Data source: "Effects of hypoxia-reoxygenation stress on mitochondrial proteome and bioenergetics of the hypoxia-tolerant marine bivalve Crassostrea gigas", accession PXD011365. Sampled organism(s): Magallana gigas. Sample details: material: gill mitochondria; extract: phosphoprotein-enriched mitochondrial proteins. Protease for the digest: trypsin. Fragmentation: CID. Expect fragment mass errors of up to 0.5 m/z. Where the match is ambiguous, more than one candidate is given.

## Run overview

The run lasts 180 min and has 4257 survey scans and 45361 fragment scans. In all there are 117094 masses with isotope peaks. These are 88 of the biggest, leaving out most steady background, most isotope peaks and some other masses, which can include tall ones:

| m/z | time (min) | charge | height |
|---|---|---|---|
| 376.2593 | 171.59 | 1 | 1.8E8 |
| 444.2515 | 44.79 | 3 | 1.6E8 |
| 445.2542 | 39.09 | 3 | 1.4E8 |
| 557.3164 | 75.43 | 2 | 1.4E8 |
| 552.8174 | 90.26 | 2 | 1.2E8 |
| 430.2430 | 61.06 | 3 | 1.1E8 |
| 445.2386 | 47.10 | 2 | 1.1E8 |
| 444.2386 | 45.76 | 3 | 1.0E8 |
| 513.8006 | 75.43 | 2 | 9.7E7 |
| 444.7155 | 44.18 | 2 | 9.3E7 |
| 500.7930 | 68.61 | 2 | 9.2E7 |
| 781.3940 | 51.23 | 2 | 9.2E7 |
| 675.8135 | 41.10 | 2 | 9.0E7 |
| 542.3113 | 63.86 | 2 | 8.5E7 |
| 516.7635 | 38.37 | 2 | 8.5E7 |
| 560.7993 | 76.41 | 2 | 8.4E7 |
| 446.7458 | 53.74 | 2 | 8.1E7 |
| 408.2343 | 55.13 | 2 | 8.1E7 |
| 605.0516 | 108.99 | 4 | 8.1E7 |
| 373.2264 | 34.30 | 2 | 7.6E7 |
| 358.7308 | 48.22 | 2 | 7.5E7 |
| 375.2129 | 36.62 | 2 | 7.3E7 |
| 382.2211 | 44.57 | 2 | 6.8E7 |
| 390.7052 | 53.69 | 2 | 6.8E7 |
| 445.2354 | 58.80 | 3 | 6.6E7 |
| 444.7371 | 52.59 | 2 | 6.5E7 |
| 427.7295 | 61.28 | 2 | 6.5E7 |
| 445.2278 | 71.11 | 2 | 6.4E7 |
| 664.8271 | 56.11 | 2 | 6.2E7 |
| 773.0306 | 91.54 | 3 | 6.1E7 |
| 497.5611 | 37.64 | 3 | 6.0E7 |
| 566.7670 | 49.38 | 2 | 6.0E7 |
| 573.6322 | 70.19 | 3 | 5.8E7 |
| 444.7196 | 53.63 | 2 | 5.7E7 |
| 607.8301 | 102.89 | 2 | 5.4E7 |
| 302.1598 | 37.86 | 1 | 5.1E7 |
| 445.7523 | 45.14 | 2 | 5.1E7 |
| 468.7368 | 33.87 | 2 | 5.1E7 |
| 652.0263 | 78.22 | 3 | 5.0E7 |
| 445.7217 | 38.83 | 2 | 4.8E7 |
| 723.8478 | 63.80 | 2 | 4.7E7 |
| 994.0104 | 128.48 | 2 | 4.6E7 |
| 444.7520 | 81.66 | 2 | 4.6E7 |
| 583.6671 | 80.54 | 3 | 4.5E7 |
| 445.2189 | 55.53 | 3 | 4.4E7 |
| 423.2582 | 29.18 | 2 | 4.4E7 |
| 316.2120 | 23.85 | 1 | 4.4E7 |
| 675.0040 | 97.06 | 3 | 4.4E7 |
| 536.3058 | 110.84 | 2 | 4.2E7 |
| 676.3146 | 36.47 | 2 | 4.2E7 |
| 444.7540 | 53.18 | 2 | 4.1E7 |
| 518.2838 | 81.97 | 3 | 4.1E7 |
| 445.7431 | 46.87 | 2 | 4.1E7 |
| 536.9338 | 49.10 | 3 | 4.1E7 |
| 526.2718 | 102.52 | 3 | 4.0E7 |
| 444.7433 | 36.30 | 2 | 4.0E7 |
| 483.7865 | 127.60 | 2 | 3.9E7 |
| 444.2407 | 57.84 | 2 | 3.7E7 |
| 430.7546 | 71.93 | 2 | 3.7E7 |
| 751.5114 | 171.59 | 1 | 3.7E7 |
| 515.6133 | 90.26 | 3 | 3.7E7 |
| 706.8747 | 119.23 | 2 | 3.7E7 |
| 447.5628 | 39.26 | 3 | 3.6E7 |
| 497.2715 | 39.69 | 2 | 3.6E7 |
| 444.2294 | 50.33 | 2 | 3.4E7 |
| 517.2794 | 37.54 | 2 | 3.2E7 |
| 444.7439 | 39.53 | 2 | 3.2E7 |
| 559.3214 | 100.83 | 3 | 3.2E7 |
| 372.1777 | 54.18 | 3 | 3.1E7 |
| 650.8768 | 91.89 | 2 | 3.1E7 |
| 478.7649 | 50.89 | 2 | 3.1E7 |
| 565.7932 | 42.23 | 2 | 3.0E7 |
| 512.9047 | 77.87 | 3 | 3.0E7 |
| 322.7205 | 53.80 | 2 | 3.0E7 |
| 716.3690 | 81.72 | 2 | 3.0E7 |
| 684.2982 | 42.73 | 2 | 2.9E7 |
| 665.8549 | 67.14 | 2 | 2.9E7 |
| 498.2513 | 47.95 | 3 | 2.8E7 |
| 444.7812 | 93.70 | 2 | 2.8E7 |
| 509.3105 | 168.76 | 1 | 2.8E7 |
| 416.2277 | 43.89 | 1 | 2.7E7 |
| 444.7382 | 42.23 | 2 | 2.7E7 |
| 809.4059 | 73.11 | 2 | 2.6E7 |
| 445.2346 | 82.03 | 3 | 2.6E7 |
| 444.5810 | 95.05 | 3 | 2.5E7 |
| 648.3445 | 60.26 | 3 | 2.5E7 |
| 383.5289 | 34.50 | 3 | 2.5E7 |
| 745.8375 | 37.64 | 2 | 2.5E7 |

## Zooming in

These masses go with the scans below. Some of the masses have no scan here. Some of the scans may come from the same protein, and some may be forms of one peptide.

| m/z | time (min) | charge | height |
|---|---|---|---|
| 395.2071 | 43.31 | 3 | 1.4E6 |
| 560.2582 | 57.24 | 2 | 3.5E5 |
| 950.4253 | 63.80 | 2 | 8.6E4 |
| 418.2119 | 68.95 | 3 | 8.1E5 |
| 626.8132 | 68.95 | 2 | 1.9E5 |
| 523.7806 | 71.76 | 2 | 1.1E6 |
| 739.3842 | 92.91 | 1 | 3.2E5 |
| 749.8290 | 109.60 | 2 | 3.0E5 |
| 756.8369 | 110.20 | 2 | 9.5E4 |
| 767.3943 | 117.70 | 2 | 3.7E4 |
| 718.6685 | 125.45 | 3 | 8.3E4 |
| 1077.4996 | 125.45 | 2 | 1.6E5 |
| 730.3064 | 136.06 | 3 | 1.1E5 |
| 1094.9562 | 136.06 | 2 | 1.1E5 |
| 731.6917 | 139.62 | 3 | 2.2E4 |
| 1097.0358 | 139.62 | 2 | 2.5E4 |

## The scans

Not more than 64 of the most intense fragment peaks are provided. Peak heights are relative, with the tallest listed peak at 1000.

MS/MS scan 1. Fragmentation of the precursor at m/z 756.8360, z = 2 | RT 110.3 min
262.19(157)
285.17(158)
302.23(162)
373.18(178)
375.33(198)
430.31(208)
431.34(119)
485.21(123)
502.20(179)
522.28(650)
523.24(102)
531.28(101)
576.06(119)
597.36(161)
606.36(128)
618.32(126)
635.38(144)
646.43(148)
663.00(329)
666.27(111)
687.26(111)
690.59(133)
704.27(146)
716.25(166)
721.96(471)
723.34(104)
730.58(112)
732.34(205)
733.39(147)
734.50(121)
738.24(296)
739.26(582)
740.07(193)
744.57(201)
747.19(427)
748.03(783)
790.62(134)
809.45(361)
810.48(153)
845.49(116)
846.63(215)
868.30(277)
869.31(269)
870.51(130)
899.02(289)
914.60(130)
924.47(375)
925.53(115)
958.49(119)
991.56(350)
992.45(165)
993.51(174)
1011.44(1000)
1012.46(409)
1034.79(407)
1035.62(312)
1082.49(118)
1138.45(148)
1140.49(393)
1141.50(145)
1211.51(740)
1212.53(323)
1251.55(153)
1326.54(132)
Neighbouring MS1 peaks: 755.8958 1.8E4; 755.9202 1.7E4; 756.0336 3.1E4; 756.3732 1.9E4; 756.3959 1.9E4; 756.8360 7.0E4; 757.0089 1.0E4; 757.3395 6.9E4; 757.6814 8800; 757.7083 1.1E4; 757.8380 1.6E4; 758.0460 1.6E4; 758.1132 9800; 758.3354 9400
Interpreted peaks:
* 262.19 = y2 +DK
* 375.33 = y3 +L
* 522.28 = y4 +F
* 635.38 = y5 +I
* 809.45 = y6 +C(+71.04)
* 924.47 = y7 +D
* 1011.44 = y8 +S
* 1140.49 = y9 +E
* 1211.51 = y10 +A
* 606.36 = y10 2+
* 1326.54 = y11 +D
* 302.23 = b2 +WD
* 373.18 = b3 +A
* 502.20 = b4 +E
* 704.27 = b6 +SD
* 1138.45 = b9 +C(+71.04)IF
* 1251.55 = b10 +L
* 618.32 = y5-NH3
* 993.51 = y8-H2O
* 748.03 = precursor-H2O 2+
* 523.24 = y4 isotope
* 810.48 = y6 isotope
* 925.53 = y7 isotope
* 1012.46 = y8 isotope
* 1141.50 = y9 isotope
* 1212.53 = y10 isotope
Candidate sequences:
- WDAESDC(+71.04)IFLDK	90%

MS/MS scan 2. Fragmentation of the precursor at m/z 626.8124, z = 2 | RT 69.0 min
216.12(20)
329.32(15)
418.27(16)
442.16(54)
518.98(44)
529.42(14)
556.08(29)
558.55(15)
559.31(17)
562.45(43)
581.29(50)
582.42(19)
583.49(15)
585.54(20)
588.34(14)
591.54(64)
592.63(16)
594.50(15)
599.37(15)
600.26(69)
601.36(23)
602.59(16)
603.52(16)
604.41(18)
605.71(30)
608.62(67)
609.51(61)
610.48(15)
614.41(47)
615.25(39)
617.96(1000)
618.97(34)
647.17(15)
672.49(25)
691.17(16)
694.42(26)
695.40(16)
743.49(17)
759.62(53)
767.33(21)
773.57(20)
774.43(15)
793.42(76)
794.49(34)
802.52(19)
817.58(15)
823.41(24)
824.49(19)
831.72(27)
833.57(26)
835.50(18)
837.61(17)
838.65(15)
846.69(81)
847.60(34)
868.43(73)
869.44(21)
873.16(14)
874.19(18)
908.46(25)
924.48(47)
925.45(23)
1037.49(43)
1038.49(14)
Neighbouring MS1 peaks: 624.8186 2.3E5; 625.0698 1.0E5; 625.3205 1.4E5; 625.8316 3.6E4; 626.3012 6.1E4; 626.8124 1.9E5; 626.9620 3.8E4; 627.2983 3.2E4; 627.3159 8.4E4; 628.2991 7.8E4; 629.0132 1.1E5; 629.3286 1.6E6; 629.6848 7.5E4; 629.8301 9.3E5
Interpreted peaks:
* 581.29 = y4
* 694.42 = y5 +L
* 823.41 = y6 +E
* 924.48 = y7 +T
* 1037.49 = y8 +I
* 216.12 = b2 +SQ
* 672.49 = b6
* 617.96 = precursor-H2O 2+
* 582.42 = y4 isotope
* 925.45 = y7 isotope
* 1038.49 = y8 isotope
Candidate sequences:
- SQITELYDQR	99%

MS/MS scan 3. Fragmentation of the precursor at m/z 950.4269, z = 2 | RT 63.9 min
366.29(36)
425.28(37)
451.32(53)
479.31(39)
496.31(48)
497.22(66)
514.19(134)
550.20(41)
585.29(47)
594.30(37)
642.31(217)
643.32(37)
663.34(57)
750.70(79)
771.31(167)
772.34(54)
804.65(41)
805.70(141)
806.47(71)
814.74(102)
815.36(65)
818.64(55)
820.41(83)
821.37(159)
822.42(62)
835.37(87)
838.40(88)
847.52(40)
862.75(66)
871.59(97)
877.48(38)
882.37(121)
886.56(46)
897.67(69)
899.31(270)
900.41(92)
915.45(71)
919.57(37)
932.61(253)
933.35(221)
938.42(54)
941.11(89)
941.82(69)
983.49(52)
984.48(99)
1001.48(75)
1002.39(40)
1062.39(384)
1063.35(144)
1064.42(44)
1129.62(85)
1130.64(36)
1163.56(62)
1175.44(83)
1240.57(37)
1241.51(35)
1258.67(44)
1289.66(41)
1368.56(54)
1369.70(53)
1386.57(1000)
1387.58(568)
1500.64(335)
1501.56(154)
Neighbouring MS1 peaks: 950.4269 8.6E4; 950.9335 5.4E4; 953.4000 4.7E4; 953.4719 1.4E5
Interpreted peaks:
* 425.28 = y3 +YDK
* 585.29 = y4 +C(+57.02)
* 642.31 = y5 +G
* 771.31 = y6 +E
* 899.31 = y7 +Q
* 1062.39 = y8 +Y
* 1175.44 = y9 +L
* 1289.66 = y10 +N
* 1386.57 = y11 +P
* 1500.64 = y12 +N
* 750.70 = y12 2+
* 814.74 = y13 2+ +Q
* 871.59 = y14 2+ +I
* 514.19 = b5
* 838.40 = b8 +PNL
* 1001.48 = b9 +Y
* 1129.62 = b10 +Q
* 1258.67 = b11 +E
* 882.37 = y7-NH3
* 1368.56 = y11-H2O
* 496.31 = b5-H2O
* 497.22 = b5-NH3
* 594.30 = b6-NH3
* 820.41 = b8-H2O
* 821.37 = b8-NH3
* 983.49 = b9-H2O
* 984.48 = b9-NH3
* 1240.57 = b11-H2O
* 643.32 = y5 isotope
* 772.34 = y6 isotope
* 822.42 = b8-NH3 isotope
* 900.41 = y7 isotope
* 1002.39 = b9 isotope
* 1063.35 = y8 isotope
* 1130.64 = b10 isotope
* 1369.70 = y11-H2O isotope
* 1387.58 = y11 isotope
* 1501.56 = y12 isotope
Candidate sequences:
- GTIQNPNLYQEGC(+57.02)YDK	99%

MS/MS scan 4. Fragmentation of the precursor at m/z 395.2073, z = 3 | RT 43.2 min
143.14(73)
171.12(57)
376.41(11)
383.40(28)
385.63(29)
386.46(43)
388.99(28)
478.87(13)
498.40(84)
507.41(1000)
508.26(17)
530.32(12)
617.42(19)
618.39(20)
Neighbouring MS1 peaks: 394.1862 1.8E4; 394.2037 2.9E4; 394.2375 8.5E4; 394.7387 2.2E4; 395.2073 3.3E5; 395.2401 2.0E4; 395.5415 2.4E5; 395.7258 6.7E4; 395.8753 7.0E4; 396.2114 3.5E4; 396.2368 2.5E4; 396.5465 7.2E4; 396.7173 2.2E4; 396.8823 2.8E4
Interpreted peaks:
* 507.41 = y9 2+
* 171.12 = b2 +GL
* 143.14 = a2
* 498.40 = y4-H2O or y9-H2O 2+
Candidate sequences:
- GLGTHDSDLIR	60%

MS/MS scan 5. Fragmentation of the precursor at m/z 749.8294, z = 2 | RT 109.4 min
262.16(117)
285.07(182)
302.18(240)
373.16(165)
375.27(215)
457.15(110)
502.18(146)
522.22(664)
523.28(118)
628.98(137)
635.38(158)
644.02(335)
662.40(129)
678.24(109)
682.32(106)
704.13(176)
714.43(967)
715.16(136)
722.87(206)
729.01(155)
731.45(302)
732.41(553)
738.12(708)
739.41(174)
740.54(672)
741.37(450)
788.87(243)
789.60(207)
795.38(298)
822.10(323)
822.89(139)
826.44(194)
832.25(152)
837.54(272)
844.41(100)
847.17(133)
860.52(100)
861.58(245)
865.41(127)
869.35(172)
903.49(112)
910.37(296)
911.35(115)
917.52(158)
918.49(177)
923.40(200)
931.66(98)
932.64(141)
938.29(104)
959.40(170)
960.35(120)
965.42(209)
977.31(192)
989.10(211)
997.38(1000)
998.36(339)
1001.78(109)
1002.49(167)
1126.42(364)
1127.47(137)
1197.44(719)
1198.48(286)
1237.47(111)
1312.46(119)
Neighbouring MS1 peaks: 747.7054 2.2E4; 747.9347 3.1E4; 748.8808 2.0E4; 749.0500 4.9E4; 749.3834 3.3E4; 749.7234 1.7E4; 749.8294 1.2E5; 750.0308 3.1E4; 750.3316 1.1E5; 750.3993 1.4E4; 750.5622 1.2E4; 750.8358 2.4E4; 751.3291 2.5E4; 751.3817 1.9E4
Compared with scan 1, this peptide measures about 14.01 Da lighter. Recurring here: that scan's b2, b3, b4, b6, y2, y3, y4 and y5. Shifted by that mass: that scan's b10 to 1237.47, y6 to 795.38, y7 to 910.37, y8 to 997.38, y9 to 1126.42.
Interpreted peaks:
* 262.16 = y2 +DK
* 375.27 = y3 +L
* 522.22 = y4 +F
* 635.38 = y5 +I
* 795.38 = y6 +C(+57.02)
* 910.37 = y7 +D
* 997.38 = y8 +S
* 1126.42 = y9 +E
* 1197.44 = y10 +A
* 1312.46 = y11 +D
* 302.18 = b2 +WD
* 373.16 = b3 +A
* 502.18 = b4 +E
* 704.13 = b6 +SD
* 977.31 = b8 +C(+57.02)I
* 1237.47 = b10 +FL
* 740.54 = precursor-H2O 2+
* 523.28 = y4 isotope
* 911.35 = y7 isotope
* 998.36 = y8 isotope
* 1127.47 = y9 isotope
* 1198.48 = y10 isotope
Candidate sequences:
- WDAESDC(+57.02)IFLDK	99%

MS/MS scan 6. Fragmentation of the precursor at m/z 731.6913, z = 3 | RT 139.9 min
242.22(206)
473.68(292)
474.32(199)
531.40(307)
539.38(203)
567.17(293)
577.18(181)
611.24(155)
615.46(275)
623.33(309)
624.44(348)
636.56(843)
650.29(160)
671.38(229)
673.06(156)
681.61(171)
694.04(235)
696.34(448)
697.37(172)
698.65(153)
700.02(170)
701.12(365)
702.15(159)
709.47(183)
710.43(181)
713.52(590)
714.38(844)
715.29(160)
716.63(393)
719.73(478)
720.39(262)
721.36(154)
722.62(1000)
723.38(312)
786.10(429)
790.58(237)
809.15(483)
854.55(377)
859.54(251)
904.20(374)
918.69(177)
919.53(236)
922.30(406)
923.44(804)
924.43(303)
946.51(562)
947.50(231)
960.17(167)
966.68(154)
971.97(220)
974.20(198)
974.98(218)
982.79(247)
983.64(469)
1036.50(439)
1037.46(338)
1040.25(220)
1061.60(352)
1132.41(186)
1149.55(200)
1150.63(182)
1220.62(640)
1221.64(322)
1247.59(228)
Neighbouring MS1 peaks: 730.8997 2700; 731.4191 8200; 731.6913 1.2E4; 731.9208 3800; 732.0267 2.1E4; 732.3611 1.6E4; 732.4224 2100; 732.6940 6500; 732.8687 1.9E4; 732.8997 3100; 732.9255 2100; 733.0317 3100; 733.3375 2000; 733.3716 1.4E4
Interpreted peaks:
* 623.33 = y5
* 946.51 = y8 +PLL
* 1061.60 = y9 +D
* 531.40 = y9 2+
* 636.56 = y11 2+ +PI
* 701.12 = y12 2+ +E
* 809.15 = y14 2+ +TD
* 923.44 = y16 2+ +TQ
* 577.18 = b5
* 922.30 = b8 +TDE
* 1132.41 = b10 +PI
* 567.17 = b10 2+
* 1247.59 = b11 +D
* 624.44 = b11 2+
* 673.06 = b12 2+ +P
* 786.10 = b14 2+ +LL
* 859.54 = b15 2+ +F
* 615.46 = b11-H2O 2+
* 720.39 = b13-H2O 2+
* 650.29 = a6
* 947.50 = y8 isotope
Candidate sequences:
- SMETQTDEPIDPLLFVETK	90%

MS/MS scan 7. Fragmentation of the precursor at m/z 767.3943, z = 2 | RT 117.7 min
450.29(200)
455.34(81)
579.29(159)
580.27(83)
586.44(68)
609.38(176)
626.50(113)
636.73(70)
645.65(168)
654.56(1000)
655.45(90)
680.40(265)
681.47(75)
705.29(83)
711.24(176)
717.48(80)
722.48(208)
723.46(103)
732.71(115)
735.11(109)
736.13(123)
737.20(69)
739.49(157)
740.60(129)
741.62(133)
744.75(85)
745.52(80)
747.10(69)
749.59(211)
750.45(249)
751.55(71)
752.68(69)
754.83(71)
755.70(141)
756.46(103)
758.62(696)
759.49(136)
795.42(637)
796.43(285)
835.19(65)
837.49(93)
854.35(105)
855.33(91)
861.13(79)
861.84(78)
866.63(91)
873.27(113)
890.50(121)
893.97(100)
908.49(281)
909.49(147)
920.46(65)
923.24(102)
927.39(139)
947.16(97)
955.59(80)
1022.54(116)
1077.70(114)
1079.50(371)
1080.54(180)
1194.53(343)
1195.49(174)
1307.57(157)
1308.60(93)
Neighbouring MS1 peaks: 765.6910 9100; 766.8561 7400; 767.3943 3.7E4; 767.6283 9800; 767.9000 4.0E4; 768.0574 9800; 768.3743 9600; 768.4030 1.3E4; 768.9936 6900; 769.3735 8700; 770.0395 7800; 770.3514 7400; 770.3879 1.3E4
Interpreted peaks:
* 450.29 = y3 +FQR
* 579.29 = y4 +E
* 680.40 = y5 +T
* 795.42 = y6 +D
* 908.49 = y7 +L
* 1022.54 = y8 +N
* 1079.50 = y9 +G
* 1194.53 = y10 +D
* 1307.57 = y11 +L
* 654.56 = y11 2+
* 455.34 = b4
* 626.50 = b6 +GN
* 739.49 = b7 +L
* 854.35 = b8 +D
* 955.59 = b9 +T
* 890.50 = y7-H2O
* 609.38 = b6-NH3
* 722.48 = b7-NH3
* 837.49 = b8-NH3
* 758.62 = precursor-H2O 2+
* 681.47 = y5 isotope
* 723.46 = b7-NH3 isotope
* 796.43 = y6 isotope
* 909.49 = y7 isotope
* 1080.54 = y9 isotope
* 1195.49 = y10 isotope
* 1308.60 = y11 isotope
Candidate sequences:
- LLLDGNLDTEFQR	90%

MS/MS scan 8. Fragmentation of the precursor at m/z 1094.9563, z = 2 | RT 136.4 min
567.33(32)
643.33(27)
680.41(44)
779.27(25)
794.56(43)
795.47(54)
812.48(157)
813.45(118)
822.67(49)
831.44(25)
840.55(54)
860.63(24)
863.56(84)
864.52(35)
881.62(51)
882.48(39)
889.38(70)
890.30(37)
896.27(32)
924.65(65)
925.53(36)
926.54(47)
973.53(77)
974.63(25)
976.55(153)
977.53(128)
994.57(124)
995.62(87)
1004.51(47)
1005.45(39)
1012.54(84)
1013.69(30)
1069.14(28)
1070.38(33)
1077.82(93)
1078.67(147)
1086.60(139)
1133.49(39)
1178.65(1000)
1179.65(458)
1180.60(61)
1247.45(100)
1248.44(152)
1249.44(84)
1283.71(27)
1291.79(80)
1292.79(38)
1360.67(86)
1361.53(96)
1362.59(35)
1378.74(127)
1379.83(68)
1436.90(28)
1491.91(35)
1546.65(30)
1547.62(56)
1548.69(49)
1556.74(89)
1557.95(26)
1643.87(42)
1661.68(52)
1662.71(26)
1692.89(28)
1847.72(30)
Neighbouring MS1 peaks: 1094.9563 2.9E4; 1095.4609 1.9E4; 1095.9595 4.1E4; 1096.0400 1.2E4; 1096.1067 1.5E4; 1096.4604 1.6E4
Interpreted peaks:
* 889.38 = y7
* 1004.51 = y8 +D
* 1247.45 = y10 +DQ
* 1360.67 = y11 +I
* 1546.65 = y12 +W
* 643.33 = b5
* 1547.62 = b12
* 812.48 = b6-NH3
* 924.65 = b7-H2O
* 1283.71 = b10-NH3
* 890.30 = y7 isotope
* 1548.69 = b12 isotope
Candidate sequences:
- QTLWNWIDQDC(+57.02)SGDYC(+57.02)K	90%

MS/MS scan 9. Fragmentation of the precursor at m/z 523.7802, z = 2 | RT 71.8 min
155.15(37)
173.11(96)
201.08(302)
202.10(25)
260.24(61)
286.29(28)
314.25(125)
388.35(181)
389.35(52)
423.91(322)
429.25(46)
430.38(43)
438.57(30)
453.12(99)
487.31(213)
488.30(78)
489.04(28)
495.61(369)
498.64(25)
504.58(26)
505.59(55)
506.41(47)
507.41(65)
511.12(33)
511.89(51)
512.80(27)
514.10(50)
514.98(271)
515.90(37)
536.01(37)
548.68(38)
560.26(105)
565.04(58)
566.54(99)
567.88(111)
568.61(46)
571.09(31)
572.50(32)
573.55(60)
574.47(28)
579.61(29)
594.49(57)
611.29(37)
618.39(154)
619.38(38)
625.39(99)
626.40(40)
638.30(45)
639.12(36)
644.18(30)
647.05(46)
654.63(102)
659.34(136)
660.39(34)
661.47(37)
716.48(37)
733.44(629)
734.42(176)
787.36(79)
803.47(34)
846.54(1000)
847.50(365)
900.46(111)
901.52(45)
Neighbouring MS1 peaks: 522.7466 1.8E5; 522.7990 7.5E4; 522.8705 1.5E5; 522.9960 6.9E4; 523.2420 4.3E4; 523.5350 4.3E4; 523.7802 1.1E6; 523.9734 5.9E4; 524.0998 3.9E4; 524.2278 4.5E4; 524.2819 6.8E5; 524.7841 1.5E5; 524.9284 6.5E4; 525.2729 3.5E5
Interpreted peaks:
* 260.24 = y2 +IK
* 388.35 = y3 +Q
* 487.31 = y4 +V
* 618.39 = y5 +M
* 733.44 = y6 +D
* 846.54 = y7 +I
* 423.91 = y7 2+
* 201.08 = b2 +AE
* 314.25 = b3 +I
* 429.25 = b4 +D
* 560.26 = b5 +M
* 659.34 = b6 +V
* 787.36 = b7 +Q
* 900.46 = b8 +I
* 716.48 = y6-NH3
* 173.11 = a2
* 286.29 = a3
* 514.98 = precursor-H2O 2+
* 389.35 = y3 isotope
* 619.38 = y5 isotope
* 660.39 = b6 isotope
* 734.42 = y6 isotope
* 847.50 = y7 isotope
* 901.52 = b8 isotope
Candidate sequences:
- AEIDMVQIK	99%

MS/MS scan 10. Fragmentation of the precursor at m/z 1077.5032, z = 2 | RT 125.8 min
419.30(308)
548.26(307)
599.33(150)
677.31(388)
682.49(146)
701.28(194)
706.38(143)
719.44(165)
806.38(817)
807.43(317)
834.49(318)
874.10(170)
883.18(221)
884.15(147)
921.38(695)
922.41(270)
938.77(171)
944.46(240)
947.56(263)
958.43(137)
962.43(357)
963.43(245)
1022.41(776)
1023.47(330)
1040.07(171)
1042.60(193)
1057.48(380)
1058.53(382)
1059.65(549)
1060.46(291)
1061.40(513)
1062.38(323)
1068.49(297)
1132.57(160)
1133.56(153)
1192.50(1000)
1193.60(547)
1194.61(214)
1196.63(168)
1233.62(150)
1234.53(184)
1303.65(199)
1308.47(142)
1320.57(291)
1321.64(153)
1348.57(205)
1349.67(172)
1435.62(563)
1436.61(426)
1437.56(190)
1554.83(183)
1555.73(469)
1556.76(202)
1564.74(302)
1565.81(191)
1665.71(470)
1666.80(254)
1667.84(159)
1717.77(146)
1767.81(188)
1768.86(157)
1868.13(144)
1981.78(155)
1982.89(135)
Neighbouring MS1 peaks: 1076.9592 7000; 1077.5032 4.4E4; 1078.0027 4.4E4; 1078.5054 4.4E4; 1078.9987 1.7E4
Interpreted peaks:
* 419.30 = y3 +MIR
* 548.26 = y4 +E
* 677.31 = y5 +E
* 806.38 = y6 +E
* 921.38 = y7 +D
* 1022.41 = y8 +T
* 1192.50 = y10 +LG
* 1320.57 = y11 +Q
* 1435.62 = y12 +D
* 1564.74 = y13 +E
* 1665.71 = y14 +T
* 883.18 = y15 2+ +V
* 947.56 = y16 2+ +E
* 719.44 = b6
* 834.49 = b7 +D
* 962.43 = b8 +Q
* 1132.57 = b10 +LG
* 1233.62 = b11 +T
* 1348.57 = b12 +D
* 1303.65 = y11-NH3
* 874.10 = y15-H2O 2+
* 701.28 = b6-H2O
* 944.46 = b8-H2O
* 1057.48 = b9-H2O
* 1058.53 = b9-NH3
* 1717.77 = b15-H2O
* 1068.49 = precursor-H2O 2+
* 807.43 = y6 isotope
* 922.41 = y7 isotope
* 963.43 = b8 isotope
* 1023.47 = y8 isotope
* 1193.60 = y10 isotope
* 1321.64 = y11 isotope
* 1349.67 = b12 isotope
* 1436.61 = y12 isotope
* 1565.81 = y13 isotope
* 1666.80 = y14 isotope
Candidate sequences:
- LFEVTEDQLGTDEEEMIR	99%

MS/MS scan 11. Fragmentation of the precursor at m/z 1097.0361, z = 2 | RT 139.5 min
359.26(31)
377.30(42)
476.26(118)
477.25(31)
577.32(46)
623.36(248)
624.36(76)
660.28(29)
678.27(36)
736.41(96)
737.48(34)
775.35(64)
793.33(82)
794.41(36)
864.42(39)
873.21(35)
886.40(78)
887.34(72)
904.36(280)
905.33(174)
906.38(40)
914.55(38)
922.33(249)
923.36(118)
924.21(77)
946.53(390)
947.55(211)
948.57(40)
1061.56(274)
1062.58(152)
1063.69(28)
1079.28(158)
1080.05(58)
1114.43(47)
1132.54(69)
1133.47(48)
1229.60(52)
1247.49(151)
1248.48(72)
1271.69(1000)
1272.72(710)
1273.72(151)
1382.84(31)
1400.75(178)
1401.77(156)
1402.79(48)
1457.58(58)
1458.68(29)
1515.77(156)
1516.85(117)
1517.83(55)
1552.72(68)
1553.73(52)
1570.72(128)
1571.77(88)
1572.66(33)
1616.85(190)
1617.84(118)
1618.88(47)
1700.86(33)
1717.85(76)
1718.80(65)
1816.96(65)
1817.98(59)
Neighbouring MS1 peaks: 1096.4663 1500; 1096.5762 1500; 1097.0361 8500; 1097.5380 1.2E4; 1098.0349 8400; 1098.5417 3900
The same neutral mass as scan 6, at another charge and at about the same time. The peaks in common include scan 6's b5, b8, b10, b11, y5, y8 and y9.
Interpreted peaks:
* 377.30 = y3 +ETK
* 476.26 = y4 +V
* 623.36 = y5 +F
* 736.41 = y6 +L
* 946.53 = y8 +PL
* 1061.56 = y9 +D
* 1271.69 = y11 +PI
* 1400.75 = y12 +E
* 1515.77 = y13 +D
* 1616.85 = y14 +T
* 577.32 = b5
* 678.27 = b6 +T
* 793.33 = b7 +D
* 922.33 = b8 +E
* 1132.54 = b10 +PI
* 1247.49 = b11 +D
* 1457.58 = b13 +PL
* 1570.72 = b14 +L
* 1717.85 = b15 +F
* 1816.96 = b16 +V
* 359.26 = y3-H2O
* 1382.84 = y12-H2O
* 914.55 = y16-H2O 2+
* 660.28 = b6-H2O
* 775.35 = b7-H2O
* 904.36 = b8-H2O
* 1114.43 = b10-H2O
* 1229.60 = b11-H2O
* 1552.72 = b14-H2O
* 1700.86 = b15-NH3
* 477.25 = y4 isotope
* 624.36 = y5 isotope
* 737.48 = y6 isotope
* 794.41 = b7 isotope
* 923.36 = b8 isotope
* 947.55 = y8 isotope
* 1062.58 = y9 isotope
* 1133.47 = b10 isotope
* 1248.48 = b11 isotope
* 1272.72 = y11 isotope
* 1401.77 = y12 isotope
* 1458.68 = b13 isotope
* 1516.85 = y13 isotope
* 1571.77 = b14 isotope
* 1617.84 = y14 isotope
* 1718.80 = b15 isotope
* 1817.98 = b16 isotope
Candidate sequences:
- SMETQTDEPIDPLLFVETK	99%

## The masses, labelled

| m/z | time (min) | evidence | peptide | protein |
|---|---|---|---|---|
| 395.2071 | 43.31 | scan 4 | GLGTHDSDLIR (uncertain) | Annexin (K1RTF1), if the peptide is right |
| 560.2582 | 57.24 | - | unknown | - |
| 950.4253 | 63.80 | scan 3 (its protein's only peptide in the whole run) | GTIQNPNLYQEGC(+57.02)YDK | Tetraspanin (A0A8W8KWC2) (rests on one peptide) |
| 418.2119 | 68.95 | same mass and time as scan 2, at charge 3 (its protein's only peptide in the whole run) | SQITELYDQR | LisH domain-containing protein (A0A8W8JRV7) (rests on one peptide) |
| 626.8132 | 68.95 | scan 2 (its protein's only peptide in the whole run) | SQITELYDQR | LisH domain-containing protein (A0A8W8JRV7) (rests on one peptide) |
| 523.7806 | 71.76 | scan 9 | AEIDMVQIK | Annexin (K1RTF1) |
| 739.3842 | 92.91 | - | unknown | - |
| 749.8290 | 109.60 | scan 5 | WDAESDC(+57.02)IFLDK | Annexin (K1RTF1) |
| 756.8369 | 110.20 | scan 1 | WDAESDC(+71.04)IFLDK | Annexin (K1RTF1) |
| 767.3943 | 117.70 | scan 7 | LLLDGNLDTEFQR | Limbin (A0A8W8IHB8) |
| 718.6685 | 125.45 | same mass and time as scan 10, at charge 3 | LFEVTEDQLGTDEEEMIR | Annexin (K1RTF1) |
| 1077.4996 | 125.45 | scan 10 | LFEVTEDQLGTDEEEMIR | Annexin (K1RTF1) |
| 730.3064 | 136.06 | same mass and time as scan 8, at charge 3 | QTLWNWIDQDC(+57.02)SGDYC(+57.02)K | Annexin (K1RTF1) |
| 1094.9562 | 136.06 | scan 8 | QTLWNWIDQDC(+57.02)SGDYC(+57.02)K | Annexin (K1RTF1) |
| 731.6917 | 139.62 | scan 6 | SMETQTDEPIDPLLFVETK | Limbin (A0A8W8IHB8) |
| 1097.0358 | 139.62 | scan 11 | SMETQTDEPIDPLLFVETK | Limbin (A0A8W8IHB8) |

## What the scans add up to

- Scans 1, 5, 8, 9 and 10: 4 peptides of Annexin (CGI_10019493, K1RTF1, Magallana gigas). These scans cover residues 259-270, 457-474, 555-563 and 572-588 of its 597 residues. Scan 4 may belong here too.
- Scans 6, 7 and 11: 2 peptides of Limbin (A0A8W8IHB8, Magallana gigas). These scans cover residues 431-443 and 1189-1207 of its 1835 residues.